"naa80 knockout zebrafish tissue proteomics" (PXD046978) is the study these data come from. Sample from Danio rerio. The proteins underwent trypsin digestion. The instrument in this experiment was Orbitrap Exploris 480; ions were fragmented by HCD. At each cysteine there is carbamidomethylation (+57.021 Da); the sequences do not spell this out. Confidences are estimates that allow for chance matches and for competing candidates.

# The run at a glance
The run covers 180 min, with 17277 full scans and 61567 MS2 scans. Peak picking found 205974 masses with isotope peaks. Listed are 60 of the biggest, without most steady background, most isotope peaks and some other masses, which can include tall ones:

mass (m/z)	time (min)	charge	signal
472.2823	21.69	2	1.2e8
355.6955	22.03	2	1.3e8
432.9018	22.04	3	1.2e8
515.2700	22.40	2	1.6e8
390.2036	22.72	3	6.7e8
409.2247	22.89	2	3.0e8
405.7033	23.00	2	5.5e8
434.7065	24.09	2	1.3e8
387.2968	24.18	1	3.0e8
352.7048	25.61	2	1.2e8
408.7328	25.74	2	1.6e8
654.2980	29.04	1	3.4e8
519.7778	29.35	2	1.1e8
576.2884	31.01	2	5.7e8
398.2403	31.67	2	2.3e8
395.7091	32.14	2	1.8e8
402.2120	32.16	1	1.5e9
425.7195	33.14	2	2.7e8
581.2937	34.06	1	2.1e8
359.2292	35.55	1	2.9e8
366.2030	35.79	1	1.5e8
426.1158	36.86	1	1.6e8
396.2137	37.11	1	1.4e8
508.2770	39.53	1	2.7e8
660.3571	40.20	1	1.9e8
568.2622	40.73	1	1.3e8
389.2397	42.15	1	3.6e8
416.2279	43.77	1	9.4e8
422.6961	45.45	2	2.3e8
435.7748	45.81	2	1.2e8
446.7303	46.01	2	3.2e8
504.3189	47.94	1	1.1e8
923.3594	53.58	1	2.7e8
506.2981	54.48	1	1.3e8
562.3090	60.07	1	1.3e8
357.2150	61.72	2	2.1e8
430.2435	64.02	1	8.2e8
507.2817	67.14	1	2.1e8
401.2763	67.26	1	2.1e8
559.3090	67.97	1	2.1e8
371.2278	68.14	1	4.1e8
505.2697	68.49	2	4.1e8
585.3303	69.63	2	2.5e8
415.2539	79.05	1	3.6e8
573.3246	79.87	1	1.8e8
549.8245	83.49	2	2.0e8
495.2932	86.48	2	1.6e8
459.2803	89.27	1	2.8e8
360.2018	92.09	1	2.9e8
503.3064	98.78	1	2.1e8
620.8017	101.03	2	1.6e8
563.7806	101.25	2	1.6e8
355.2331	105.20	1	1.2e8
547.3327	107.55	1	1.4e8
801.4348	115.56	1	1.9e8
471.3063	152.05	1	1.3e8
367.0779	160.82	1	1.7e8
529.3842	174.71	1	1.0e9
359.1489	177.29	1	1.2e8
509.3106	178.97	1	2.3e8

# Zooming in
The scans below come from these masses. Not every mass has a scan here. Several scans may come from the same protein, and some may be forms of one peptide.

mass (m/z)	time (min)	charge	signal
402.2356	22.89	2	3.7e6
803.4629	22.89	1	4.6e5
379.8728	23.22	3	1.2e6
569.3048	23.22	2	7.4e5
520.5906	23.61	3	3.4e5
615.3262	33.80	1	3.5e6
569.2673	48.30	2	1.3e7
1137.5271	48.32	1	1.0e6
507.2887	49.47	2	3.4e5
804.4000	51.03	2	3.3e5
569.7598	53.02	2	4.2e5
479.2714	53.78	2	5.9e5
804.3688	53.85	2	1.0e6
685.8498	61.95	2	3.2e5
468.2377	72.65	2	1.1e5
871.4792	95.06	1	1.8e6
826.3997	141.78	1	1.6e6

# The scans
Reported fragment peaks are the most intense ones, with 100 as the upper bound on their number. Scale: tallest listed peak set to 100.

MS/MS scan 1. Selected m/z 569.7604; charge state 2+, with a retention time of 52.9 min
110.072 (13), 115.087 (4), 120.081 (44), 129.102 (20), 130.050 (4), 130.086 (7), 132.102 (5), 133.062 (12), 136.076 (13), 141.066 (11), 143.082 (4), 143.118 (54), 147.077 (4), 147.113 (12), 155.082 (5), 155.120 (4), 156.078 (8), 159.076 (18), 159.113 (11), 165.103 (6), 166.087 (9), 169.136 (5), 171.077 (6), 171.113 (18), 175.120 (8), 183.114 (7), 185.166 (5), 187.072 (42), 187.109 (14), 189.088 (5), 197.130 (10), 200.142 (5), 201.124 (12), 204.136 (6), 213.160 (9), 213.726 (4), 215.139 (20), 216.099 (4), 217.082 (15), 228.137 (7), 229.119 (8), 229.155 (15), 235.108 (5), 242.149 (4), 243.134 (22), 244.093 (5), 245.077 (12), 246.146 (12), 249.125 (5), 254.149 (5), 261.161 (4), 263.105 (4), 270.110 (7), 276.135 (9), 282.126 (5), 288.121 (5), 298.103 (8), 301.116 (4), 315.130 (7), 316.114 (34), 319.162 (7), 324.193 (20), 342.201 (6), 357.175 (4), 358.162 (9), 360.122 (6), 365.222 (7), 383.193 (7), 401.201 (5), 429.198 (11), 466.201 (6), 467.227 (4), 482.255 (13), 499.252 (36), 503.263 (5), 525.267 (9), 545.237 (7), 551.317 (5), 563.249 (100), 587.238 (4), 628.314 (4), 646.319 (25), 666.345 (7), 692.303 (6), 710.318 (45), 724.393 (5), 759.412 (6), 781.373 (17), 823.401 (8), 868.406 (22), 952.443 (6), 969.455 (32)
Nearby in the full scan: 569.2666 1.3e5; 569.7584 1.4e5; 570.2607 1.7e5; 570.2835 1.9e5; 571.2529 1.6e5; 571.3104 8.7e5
Best hit: ADQ[Deamidated]LFPM[Oxidation]DGK
Estimated confidence: very strong
Next best: none close
Peak assignments: 147.113: y1, 204.136: y2, 319.162: y3, 466.201: y4, 563.249: y5, 282.126: y5++, 710.318: y6, 823.401: y7, 952.443: y8, 187.072: b2, 316.114: b3, 429.198: b4, 129.102: y1-H2O, 130.086: y1-NH3, 187.109: y2-NH3, 499.252: y5-CH4SO, 545.237: y5-H2O, 646.319: y6-CH4SO, 692.303: y6-H2O, 298.103: b3-H2O, 159.076: a2, 288.121: a3, 401.201: a4, 358.162: int(DQ[Deamidated]L), 360.122: int(PM[Oxidation]D), 120.081: imm F

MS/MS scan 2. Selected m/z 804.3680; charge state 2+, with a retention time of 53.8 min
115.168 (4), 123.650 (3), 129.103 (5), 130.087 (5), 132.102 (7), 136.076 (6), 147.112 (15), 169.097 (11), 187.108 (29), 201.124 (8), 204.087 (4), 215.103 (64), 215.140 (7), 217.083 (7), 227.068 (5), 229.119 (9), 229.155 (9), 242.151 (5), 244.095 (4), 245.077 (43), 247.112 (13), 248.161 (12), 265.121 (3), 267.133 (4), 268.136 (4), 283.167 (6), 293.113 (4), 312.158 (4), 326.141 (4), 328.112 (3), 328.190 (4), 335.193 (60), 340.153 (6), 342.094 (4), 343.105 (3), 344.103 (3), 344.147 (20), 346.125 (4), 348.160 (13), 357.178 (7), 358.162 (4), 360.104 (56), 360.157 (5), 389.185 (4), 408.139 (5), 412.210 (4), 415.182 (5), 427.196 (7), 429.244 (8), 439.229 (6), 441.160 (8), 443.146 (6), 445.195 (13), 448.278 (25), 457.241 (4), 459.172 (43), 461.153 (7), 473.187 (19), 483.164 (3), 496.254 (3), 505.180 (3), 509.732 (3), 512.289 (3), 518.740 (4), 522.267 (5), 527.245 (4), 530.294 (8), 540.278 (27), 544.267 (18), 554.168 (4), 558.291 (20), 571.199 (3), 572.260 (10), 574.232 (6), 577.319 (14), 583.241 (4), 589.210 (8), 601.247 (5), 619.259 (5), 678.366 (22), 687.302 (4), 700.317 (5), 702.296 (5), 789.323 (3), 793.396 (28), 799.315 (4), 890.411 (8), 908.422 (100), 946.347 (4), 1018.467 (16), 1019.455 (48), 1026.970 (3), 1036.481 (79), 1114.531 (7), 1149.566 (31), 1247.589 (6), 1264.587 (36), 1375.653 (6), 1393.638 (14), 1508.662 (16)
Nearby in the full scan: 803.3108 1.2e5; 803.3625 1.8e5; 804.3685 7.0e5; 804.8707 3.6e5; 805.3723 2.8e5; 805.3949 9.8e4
Best hit: VDEDLQDDTEISTK
Estimated confidence: very strong
Next best: none close
Peak assignments: 147.112: y1, 248.161: y2, 335.193: y3, 448.278: y4, 577.319: y5, 678.366: y6, 793.396: y7, 908.422: y8, 1036.481: y9, 518.740: y9++, 1149.566: y10, 1264.587: y11, 1393.638: y12, 1508.662: y13, 215.103: b2, 344.147: b3, 459.172: b4, 572.260: b5, 700.317: b6, 129.103: y1-H2O, 130.087: y1-NH3, 890.411: y8-H2O, 1018.467: y9-H2O, 1019.455: y9-NH3, 441.160: b4-H2O, 187.108: a2, 201.124: int(IS), 217.083: int(DT), 227.068: int(DE-H2O), 229.119: int(DL), 242.151: int(LQ), 244.095: int(QD), 245.077: int(DE), 328.112: int(DTE-H2O), 340.153: int(EDL-H2O), 342.094: int(DED-H2O), 346.125: int(DTE), 357.178: int(DLQ), 358.162: int(EDL), 360.104: int(DED), 461.153: int(DDTE), 473.187: int(DEDL)

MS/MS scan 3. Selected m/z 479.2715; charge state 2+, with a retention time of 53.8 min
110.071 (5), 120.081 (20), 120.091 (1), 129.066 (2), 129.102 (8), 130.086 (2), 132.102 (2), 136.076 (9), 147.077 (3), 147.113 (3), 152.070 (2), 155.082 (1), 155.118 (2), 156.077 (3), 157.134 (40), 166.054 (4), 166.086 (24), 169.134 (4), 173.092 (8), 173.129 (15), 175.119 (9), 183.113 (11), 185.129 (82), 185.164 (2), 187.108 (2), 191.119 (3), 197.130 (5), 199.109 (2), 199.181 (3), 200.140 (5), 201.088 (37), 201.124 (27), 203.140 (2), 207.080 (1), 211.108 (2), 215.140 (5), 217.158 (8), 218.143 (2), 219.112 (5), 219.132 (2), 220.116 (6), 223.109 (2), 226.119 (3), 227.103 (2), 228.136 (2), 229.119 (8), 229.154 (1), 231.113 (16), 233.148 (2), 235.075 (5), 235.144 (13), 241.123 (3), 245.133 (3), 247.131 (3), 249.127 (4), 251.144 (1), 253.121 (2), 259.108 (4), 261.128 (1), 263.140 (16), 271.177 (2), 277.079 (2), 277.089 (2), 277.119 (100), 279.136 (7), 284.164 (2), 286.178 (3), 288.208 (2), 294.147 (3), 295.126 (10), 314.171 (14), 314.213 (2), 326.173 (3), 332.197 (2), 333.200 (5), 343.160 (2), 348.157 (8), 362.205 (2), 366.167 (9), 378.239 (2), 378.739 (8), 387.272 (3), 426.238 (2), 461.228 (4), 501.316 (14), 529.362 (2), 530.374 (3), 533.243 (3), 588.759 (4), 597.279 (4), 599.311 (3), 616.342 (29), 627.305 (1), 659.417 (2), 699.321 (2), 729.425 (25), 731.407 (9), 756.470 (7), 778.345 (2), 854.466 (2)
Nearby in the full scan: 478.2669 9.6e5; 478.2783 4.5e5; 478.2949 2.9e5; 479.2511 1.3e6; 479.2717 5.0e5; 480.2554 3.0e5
Best hit: EVIDNVIR
Estimated confidence: very strong
Next best: none close
Peak assignments: 175.119: y1, 387.272: y3, 501.316: y4, 616.342: y5, 729.425: y6, 229.119: b2, 271.177: y2-NH3, 599.311: y5-NH3, 211.108: b2-H2O, 201.124: a2

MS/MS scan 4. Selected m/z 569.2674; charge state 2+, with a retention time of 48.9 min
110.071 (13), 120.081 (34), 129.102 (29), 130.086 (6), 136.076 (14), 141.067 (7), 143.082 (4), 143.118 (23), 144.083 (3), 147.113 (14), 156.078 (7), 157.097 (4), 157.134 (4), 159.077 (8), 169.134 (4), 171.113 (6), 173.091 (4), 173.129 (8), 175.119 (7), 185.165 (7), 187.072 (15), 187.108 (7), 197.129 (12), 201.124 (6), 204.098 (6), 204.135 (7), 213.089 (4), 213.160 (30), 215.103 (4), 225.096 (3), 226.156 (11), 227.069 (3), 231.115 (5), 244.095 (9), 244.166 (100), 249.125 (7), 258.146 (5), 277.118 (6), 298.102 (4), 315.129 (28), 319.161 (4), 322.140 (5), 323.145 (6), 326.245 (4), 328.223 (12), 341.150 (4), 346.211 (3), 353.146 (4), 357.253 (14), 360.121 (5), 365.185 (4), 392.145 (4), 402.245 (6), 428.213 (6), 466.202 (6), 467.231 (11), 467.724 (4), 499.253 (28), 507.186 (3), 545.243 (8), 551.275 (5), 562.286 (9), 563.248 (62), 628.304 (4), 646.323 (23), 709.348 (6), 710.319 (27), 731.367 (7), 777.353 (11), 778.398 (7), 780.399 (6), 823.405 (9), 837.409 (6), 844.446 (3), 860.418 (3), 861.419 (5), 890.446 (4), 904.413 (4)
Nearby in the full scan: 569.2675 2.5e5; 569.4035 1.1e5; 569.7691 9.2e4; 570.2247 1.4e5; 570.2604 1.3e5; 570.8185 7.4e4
Compared with scan 1, the neutral mass is about 0.99 Da lighter. Recurring here: scan 1's b2, y1, y2, y3, y4, y5, y6 and y7. Shifted by that mass: that scan's b3 to 315.129, b4 to 428.213.
Best hit: ADQLFPM[Oxidation]DGK
Estimated confidence: very strong
Next best: none close
Peak assignments: 147.113: y1, 204.135: y2, 319.161: y3, 466.202: y4, 563.248: y5, 710.319: y6, 823.405: y7, 187.072: b2, 315.129: b3, 428.213: b4, 129.102: y1-H2O, 130.086: y1-NH3, 187.108: y2-NH3, 499.253: y5-CH4SO, 545.243: y5-H2O, 646.323: y6-CH4SO, 467.231: y8-H2O++, 467.724: y8-NH3++, 298.102: b3-NH3, 159.077: a2, 360.121: int(PM[Oxidation]D), 120.081: imm F

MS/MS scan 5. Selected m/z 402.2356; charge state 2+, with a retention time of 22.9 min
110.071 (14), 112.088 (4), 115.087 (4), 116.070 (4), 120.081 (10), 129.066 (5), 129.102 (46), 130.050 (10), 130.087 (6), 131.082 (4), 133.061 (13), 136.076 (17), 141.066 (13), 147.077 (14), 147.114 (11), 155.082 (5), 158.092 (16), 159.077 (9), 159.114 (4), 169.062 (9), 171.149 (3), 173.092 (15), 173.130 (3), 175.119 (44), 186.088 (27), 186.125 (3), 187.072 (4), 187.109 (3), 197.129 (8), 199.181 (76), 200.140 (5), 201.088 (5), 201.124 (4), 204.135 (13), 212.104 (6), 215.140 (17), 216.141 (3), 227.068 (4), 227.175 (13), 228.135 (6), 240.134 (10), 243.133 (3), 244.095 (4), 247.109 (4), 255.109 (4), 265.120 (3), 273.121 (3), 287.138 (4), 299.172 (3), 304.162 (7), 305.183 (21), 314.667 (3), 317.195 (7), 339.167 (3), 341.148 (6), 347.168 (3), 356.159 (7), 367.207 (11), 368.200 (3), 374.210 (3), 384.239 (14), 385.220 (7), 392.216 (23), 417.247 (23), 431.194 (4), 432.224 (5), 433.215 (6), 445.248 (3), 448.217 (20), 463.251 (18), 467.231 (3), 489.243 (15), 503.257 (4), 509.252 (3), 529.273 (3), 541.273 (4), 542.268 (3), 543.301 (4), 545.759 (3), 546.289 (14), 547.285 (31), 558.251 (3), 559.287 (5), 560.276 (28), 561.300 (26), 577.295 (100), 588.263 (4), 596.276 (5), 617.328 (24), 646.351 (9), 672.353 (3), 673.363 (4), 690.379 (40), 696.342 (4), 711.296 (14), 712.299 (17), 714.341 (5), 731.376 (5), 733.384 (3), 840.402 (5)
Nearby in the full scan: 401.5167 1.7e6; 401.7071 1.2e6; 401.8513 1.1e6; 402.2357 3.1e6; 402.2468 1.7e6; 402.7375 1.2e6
Best hit: IINASTGK
Estimated confidence: very strong
Next best: none close
Peak assignments: 147.114: y1, 204.135: y2, 305.183: y3, 392.216: y4, 463.251: y5, 577.295: y6, 690.379: y7, 227.175: b2, 129.102: y1-H2O, 130.087: y1-NH3, 186.125: y2-H2O, 187.109: y2-NH3, 559.287: y6-H2O, 199.181: a2, 255.109: int(NAS-H2O), 273.121: int(NAS), 299.172: int(INA)

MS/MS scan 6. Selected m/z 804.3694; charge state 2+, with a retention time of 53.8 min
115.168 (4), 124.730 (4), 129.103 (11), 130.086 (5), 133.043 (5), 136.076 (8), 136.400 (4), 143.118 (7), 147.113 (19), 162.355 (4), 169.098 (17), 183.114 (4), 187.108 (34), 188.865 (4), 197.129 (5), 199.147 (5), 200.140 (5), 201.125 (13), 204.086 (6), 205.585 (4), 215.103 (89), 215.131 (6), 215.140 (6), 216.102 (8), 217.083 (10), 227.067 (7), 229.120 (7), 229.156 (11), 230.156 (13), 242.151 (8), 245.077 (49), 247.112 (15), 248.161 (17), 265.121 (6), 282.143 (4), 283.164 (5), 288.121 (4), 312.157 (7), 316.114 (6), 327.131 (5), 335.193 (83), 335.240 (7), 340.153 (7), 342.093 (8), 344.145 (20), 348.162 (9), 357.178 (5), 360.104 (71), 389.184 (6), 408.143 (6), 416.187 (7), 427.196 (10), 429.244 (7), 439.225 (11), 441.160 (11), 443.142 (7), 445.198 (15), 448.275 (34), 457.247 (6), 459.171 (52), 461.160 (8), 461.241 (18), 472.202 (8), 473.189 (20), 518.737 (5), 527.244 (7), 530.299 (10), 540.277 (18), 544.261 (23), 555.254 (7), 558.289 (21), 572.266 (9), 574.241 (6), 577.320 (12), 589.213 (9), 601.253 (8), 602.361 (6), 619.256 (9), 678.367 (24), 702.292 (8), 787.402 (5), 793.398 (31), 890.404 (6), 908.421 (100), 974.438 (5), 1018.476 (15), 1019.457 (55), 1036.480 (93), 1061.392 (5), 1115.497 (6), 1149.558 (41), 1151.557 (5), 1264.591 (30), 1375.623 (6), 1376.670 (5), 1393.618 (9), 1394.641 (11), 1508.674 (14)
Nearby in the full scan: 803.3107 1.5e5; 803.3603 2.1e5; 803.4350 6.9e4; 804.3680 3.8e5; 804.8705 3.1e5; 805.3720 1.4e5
The same precursor as scan 2 and at about the same time. The peaks in common include that scan's y7, y8, y9, y9++, y10, y11, y12 and y13.
Best hit: VDEDLQDDTEISTK
Estimated confidence: very strong
Next best: none close
Peak assignments: 147.113: y1, 248.161: y2, 335.193: y3, 448.275: y4, 577.320: y5, 678.367: y6, 793.398: y7, 908.421: y8, 1036.480: y9, 518.737: y9++, 1149.558: y10, 1264.591: y11, 1393.618: y12, 1508.674: y13, 215.103: b2, 344.145: b3, 459.171: b4, 129.103: y1-H2O, 130.086: y1-NH3, 890.404: y8-H2O, 1018.476: y9-H2O, 1019.457: y9-NH3, 1375.623: y12-H2O, 441.160: b4-H2O, 187.108: a2, 183.114: int(IS-H2O), 201.125: int(IS), 217.083: int(DT), 227.067: int(DE-H2O), 229.120: int(DL), 242.151: int(LQ), 245.077: int(DE), 342.093: int(DED-H2O), 357.178: int(DLQ), 360.104: int(DED), 472.202: int(DLQD), 473.189: int(DEDL)

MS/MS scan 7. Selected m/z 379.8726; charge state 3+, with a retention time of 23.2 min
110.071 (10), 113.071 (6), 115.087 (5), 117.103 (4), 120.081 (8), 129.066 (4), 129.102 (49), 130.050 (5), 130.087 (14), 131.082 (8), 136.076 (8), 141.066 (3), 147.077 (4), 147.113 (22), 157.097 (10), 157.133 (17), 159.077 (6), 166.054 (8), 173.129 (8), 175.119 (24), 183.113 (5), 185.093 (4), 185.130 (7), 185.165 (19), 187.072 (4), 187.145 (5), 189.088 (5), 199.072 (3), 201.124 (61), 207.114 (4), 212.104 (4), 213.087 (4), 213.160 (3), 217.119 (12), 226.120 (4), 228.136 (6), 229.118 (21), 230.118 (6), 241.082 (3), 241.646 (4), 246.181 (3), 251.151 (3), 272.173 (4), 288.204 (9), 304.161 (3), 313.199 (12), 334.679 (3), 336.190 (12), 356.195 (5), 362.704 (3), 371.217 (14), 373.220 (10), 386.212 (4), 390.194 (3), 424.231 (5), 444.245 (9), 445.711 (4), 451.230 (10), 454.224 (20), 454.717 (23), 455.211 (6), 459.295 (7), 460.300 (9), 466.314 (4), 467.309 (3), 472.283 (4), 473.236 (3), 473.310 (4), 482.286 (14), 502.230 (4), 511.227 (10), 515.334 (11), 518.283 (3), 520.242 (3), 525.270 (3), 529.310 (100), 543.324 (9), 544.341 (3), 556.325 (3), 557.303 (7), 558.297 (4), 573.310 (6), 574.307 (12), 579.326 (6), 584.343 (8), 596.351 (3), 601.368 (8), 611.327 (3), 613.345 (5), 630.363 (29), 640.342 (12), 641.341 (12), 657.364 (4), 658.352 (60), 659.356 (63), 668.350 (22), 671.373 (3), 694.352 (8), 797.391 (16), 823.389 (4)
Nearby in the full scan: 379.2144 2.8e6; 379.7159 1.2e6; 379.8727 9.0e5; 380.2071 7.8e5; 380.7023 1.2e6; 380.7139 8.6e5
Best hit: IVQEGEGHIR
Estimated confidence: very strong
Next best: none close
Peak assignments: 175.119: y1, 288.204: y2, 482.286: y4, 241.646: y4++, 611.327: y5, 668.350: y6, 334.679: y6++, 797.391: y7, 213.160: b2, 390.194: y7-H2O++, 454.224: y8-H2O++, 454.717: y8-NH3++, 185.165: a2, 110.071: imm H

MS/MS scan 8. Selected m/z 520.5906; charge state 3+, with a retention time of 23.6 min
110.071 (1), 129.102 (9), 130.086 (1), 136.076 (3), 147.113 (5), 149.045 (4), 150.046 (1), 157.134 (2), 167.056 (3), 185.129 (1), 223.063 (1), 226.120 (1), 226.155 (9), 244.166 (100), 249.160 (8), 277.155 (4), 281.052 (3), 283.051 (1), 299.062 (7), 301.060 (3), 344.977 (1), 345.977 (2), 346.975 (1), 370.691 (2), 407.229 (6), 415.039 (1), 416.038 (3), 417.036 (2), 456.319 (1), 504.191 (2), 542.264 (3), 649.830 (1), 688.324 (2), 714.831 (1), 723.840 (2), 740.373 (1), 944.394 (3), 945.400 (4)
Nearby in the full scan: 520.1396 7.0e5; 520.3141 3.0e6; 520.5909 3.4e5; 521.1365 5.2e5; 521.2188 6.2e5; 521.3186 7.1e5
Best hit: IATDSESHTTEIQK
Estimated confidence: weak
Next best: none close
Peak assignments: 147.113: y1, 688.324: y12++, 723.840: y13++, 185.129: b2, 129.102: y1-H2O, 130.086: y1-NH3, 714.831: y13-H2O++, 157.134: a2, 110.071: imm H

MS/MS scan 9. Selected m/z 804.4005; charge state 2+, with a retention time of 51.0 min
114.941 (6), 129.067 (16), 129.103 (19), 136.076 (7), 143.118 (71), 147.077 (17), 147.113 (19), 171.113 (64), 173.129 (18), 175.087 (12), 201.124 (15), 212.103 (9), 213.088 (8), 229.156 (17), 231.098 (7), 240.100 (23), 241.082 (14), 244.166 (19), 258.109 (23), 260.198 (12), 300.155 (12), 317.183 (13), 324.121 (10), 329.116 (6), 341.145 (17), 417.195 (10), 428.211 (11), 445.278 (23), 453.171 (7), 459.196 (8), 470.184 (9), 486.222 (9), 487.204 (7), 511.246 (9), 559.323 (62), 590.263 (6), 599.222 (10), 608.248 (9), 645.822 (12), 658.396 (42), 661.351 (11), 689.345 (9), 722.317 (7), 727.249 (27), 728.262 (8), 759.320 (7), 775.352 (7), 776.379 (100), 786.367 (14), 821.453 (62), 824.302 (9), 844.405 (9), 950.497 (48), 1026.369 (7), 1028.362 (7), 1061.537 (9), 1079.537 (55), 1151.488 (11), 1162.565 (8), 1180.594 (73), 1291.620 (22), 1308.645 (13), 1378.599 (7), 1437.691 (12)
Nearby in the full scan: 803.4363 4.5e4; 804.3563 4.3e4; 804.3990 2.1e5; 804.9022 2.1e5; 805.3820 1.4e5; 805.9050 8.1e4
Best hit: AVEQTEEYVNGQLK
Estimated confidence: very strong
Next best: none close
Peak assignments: 147.113: y1, 260.198: y2, 445.278: y4, 559.323: y5, 658.396: y6, 821.453: y7, 950.497: y8, 1079.537: y9, 1180.594: y10, 1308.645: y11, 1437.691: y12, 171.113: b2, 300.155: b3, 428.211: b4, 129.103: y1-H2O, 1061.537: y9-H2O, 1291.620: y11-NH3, 645.822: y11-H2O++, 143.118: a2, 213.088: int(TE-H2O), 231.098: int(TE), 240.100: int(EQ-H2O), 258.109: int(EQ), 136.076: imm Y

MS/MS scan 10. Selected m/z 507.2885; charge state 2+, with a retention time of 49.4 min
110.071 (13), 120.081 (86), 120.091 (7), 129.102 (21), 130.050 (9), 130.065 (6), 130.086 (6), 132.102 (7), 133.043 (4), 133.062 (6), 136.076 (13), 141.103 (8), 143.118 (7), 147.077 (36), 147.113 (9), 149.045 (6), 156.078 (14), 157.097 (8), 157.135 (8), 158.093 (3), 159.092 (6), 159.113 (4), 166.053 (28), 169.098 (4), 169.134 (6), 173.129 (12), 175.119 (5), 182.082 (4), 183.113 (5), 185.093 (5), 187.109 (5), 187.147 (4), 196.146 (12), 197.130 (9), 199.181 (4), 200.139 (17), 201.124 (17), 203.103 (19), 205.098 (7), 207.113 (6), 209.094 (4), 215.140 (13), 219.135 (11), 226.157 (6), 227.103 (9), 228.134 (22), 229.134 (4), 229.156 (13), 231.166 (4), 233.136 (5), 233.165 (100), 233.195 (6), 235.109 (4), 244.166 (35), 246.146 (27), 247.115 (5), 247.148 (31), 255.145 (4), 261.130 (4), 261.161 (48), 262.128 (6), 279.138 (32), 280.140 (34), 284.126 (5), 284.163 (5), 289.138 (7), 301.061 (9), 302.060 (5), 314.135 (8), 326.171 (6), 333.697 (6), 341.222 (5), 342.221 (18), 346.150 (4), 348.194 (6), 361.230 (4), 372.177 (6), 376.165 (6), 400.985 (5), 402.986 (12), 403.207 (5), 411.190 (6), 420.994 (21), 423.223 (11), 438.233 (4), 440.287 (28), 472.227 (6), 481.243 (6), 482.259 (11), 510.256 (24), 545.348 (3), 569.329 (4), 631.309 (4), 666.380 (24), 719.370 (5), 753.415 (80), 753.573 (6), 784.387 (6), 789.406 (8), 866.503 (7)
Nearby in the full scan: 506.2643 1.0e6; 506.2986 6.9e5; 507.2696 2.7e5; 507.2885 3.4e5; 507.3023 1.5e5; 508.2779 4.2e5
Best hit: FISPEPVPK
Estimated confidence: very strong
Next best: none close
Peak assignments: 147.113: y1, 244.166: y2, 440.287: y4, 569.329: y5, 666.380: y6, 333.697: y6++, 753.415: y7, 866.503: y8, 261.161: b2, 348.194: b3, 129.102: y1-H2O, 130.086: y1-NH3, 226.157: y2-H2O, 233.165: a2, 314.135: int(SPE), 326.171: int(EPV), 411.190: int(SPEP), 423.223: int(PEPV), 120.081: imm F

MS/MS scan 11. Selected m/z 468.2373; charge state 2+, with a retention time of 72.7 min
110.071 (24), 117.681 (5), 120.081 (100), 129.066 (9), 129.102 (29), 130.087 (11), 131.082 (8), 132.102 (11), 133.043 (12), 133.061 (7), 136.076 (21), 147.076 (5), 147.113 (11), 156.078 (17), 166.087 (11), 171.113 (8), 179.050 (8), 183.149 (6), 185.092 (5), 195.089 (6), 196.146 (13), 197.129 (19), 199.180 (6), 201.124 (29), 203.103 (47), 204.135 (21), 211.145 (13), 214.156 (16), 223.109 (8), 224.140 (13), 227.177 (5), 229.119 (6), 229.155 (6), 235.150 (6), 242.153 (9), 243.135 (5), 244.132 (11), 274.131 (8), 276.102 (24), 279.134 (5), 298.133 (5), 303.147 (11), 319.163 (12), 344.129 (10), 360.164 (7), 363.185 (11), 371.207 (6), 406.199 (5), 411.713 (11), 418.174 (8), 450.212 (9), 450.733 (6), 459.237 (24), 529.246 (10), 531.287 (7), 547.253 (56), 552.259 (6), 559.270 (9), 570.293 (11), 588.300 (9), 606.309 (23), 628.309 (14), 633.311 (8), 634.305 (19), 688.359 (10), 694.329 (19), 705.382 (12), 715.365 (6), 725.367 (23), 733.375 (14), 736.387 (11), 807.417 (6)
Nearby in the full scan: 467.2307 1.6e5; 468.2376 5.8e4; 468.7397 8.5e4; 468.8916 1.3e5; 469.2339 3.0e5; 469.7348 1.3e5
Compared with scan 4, the neutral mass is about 202.06 Da lighter. The peaks in common include that scan's y1, y2 and y3.
Best hit: QLFPMDGK
Estimated confidence: very strong
Next best: none close
Peak assignments: 147.113: y1, 204.135: y2, 319.163: y3, 547.253: y5, 274.131: y5++, 694.329: y6, 807.417: y7, 242.153: b2, 129.102: y1-H2O, 130.087: y1-NH3, 529.246: y5-H2O, 224.140: b2-H2O, 371.207: b3-H2O, 214.156: a2, 459.237: parent-H2O++, 344.129: int(PMD), 120.081: imm F

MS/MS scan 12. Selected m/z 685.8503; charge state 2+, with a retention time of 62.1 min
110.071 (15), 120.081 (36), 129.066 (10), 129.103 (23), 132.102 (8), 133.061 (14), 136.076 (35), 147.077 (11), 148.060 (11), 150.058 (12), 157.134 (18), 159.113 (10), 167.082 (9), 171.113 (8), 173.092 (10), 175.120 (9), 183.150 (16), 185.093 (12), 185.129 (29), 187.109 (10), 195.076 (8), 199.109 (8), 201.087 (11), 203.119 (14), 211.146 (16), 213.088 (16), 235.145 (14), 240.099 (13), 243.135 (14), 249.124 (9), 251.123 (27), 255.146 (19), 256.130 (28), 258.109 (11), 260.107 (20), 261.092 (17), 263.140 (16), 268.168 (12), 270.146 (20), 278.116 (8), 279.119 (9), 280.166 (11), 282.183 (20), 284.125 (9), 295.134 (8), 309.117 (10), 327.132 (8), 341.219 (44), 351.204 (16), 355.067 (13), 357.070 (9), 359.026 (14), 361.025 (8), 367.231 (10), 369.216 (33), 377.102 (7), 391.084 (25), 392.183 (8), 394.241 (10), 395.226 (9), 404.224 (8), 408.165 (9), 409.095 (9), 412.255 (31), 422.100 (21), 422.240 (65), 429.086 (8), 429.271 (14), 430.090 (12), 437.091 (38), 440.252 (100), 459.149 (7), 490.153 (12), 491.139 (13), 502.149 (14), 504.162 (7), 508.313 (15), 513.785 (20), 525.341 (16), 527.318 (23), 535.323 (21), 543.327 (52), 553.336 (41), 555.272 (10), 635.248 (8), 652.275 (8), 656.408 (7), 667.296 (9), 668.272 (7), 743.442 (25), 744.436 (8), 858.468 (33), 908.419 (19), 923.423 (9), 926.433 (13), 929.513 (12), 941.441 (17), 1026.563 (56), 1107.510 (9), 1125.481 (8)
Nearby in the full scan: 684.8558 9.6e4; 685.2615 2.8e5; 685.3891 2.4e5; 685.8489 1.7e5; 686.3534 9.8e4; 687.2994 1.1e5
Best hit: ETNPADSLPGTIR
Estimated confidence: strong
Next best: none close
Peak assignments: 175.120: y1, 543.327: y5, 656.408: y6, 743.442: y7, 858.468: y8, 929.513: y9, 1026.563: y10, 513.785: y10++, 213.088: b2-H2O, 327.132: b3-H2O

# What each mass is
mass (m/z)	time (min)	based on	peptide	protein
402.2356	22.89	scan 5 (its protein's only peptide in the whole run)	IINASTGK	sult6b1 (rests on one peptide)
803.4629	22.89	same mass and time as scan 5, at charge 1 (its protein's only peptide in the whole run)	IINASTGK	sult6b1 (rests on one peptide)
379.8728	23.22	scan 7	IVQEGEGHIR	pofut1
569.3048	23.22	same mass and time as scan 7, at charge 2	IVQEGEGHIR	pofut1
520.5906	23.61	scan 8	IATDSESHTTEIQK (uncertain)	pofut1, if the peptide is right
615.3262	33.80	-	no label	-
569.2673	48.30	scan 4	ADQLFPM[Oxidation]DGK	si:dkeyp-73b11.8
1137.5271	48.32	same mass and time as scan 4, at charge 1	ADQLFPM[Oxidation]DGK	si:dkeyp-73b11.8
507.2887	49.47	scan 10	FISPEPVPK	iyd
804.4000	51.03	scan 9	AVEQTEEYVNGQLK	lsm6
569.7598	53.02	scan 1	ADQ[Deamidated]LFPM[Oxidation]DGK	si:dkeyp-73b11.8
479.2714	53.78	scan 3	EVIDNVIR	iyd
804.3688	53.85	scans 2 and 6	VDEDLQDDTEISTK	iyd
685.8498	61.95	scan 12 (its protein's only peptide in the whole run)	ETNPADSLPGTIR	nme3 (rests on one peptide)
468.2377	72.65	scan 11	QLFPMDGK	si:dkeyp-73b11.8
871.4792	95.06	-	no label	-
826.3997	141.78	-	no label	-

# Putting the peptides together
- Scans 1, 4 and 11: 2 peptides of BPTI/Kunitz domain-containing protein precursor (si:dkeyp-73b11.8, A0AB13A905). These scans cover residues 81-90 of its 230 residues.
- Scans 2, 3, 6 and 10: 3 peptides of Iodotyrosine deiodinase (iyd, E7FDV5). These scans cover residues 46-59 and 111-127 of its 295 residues.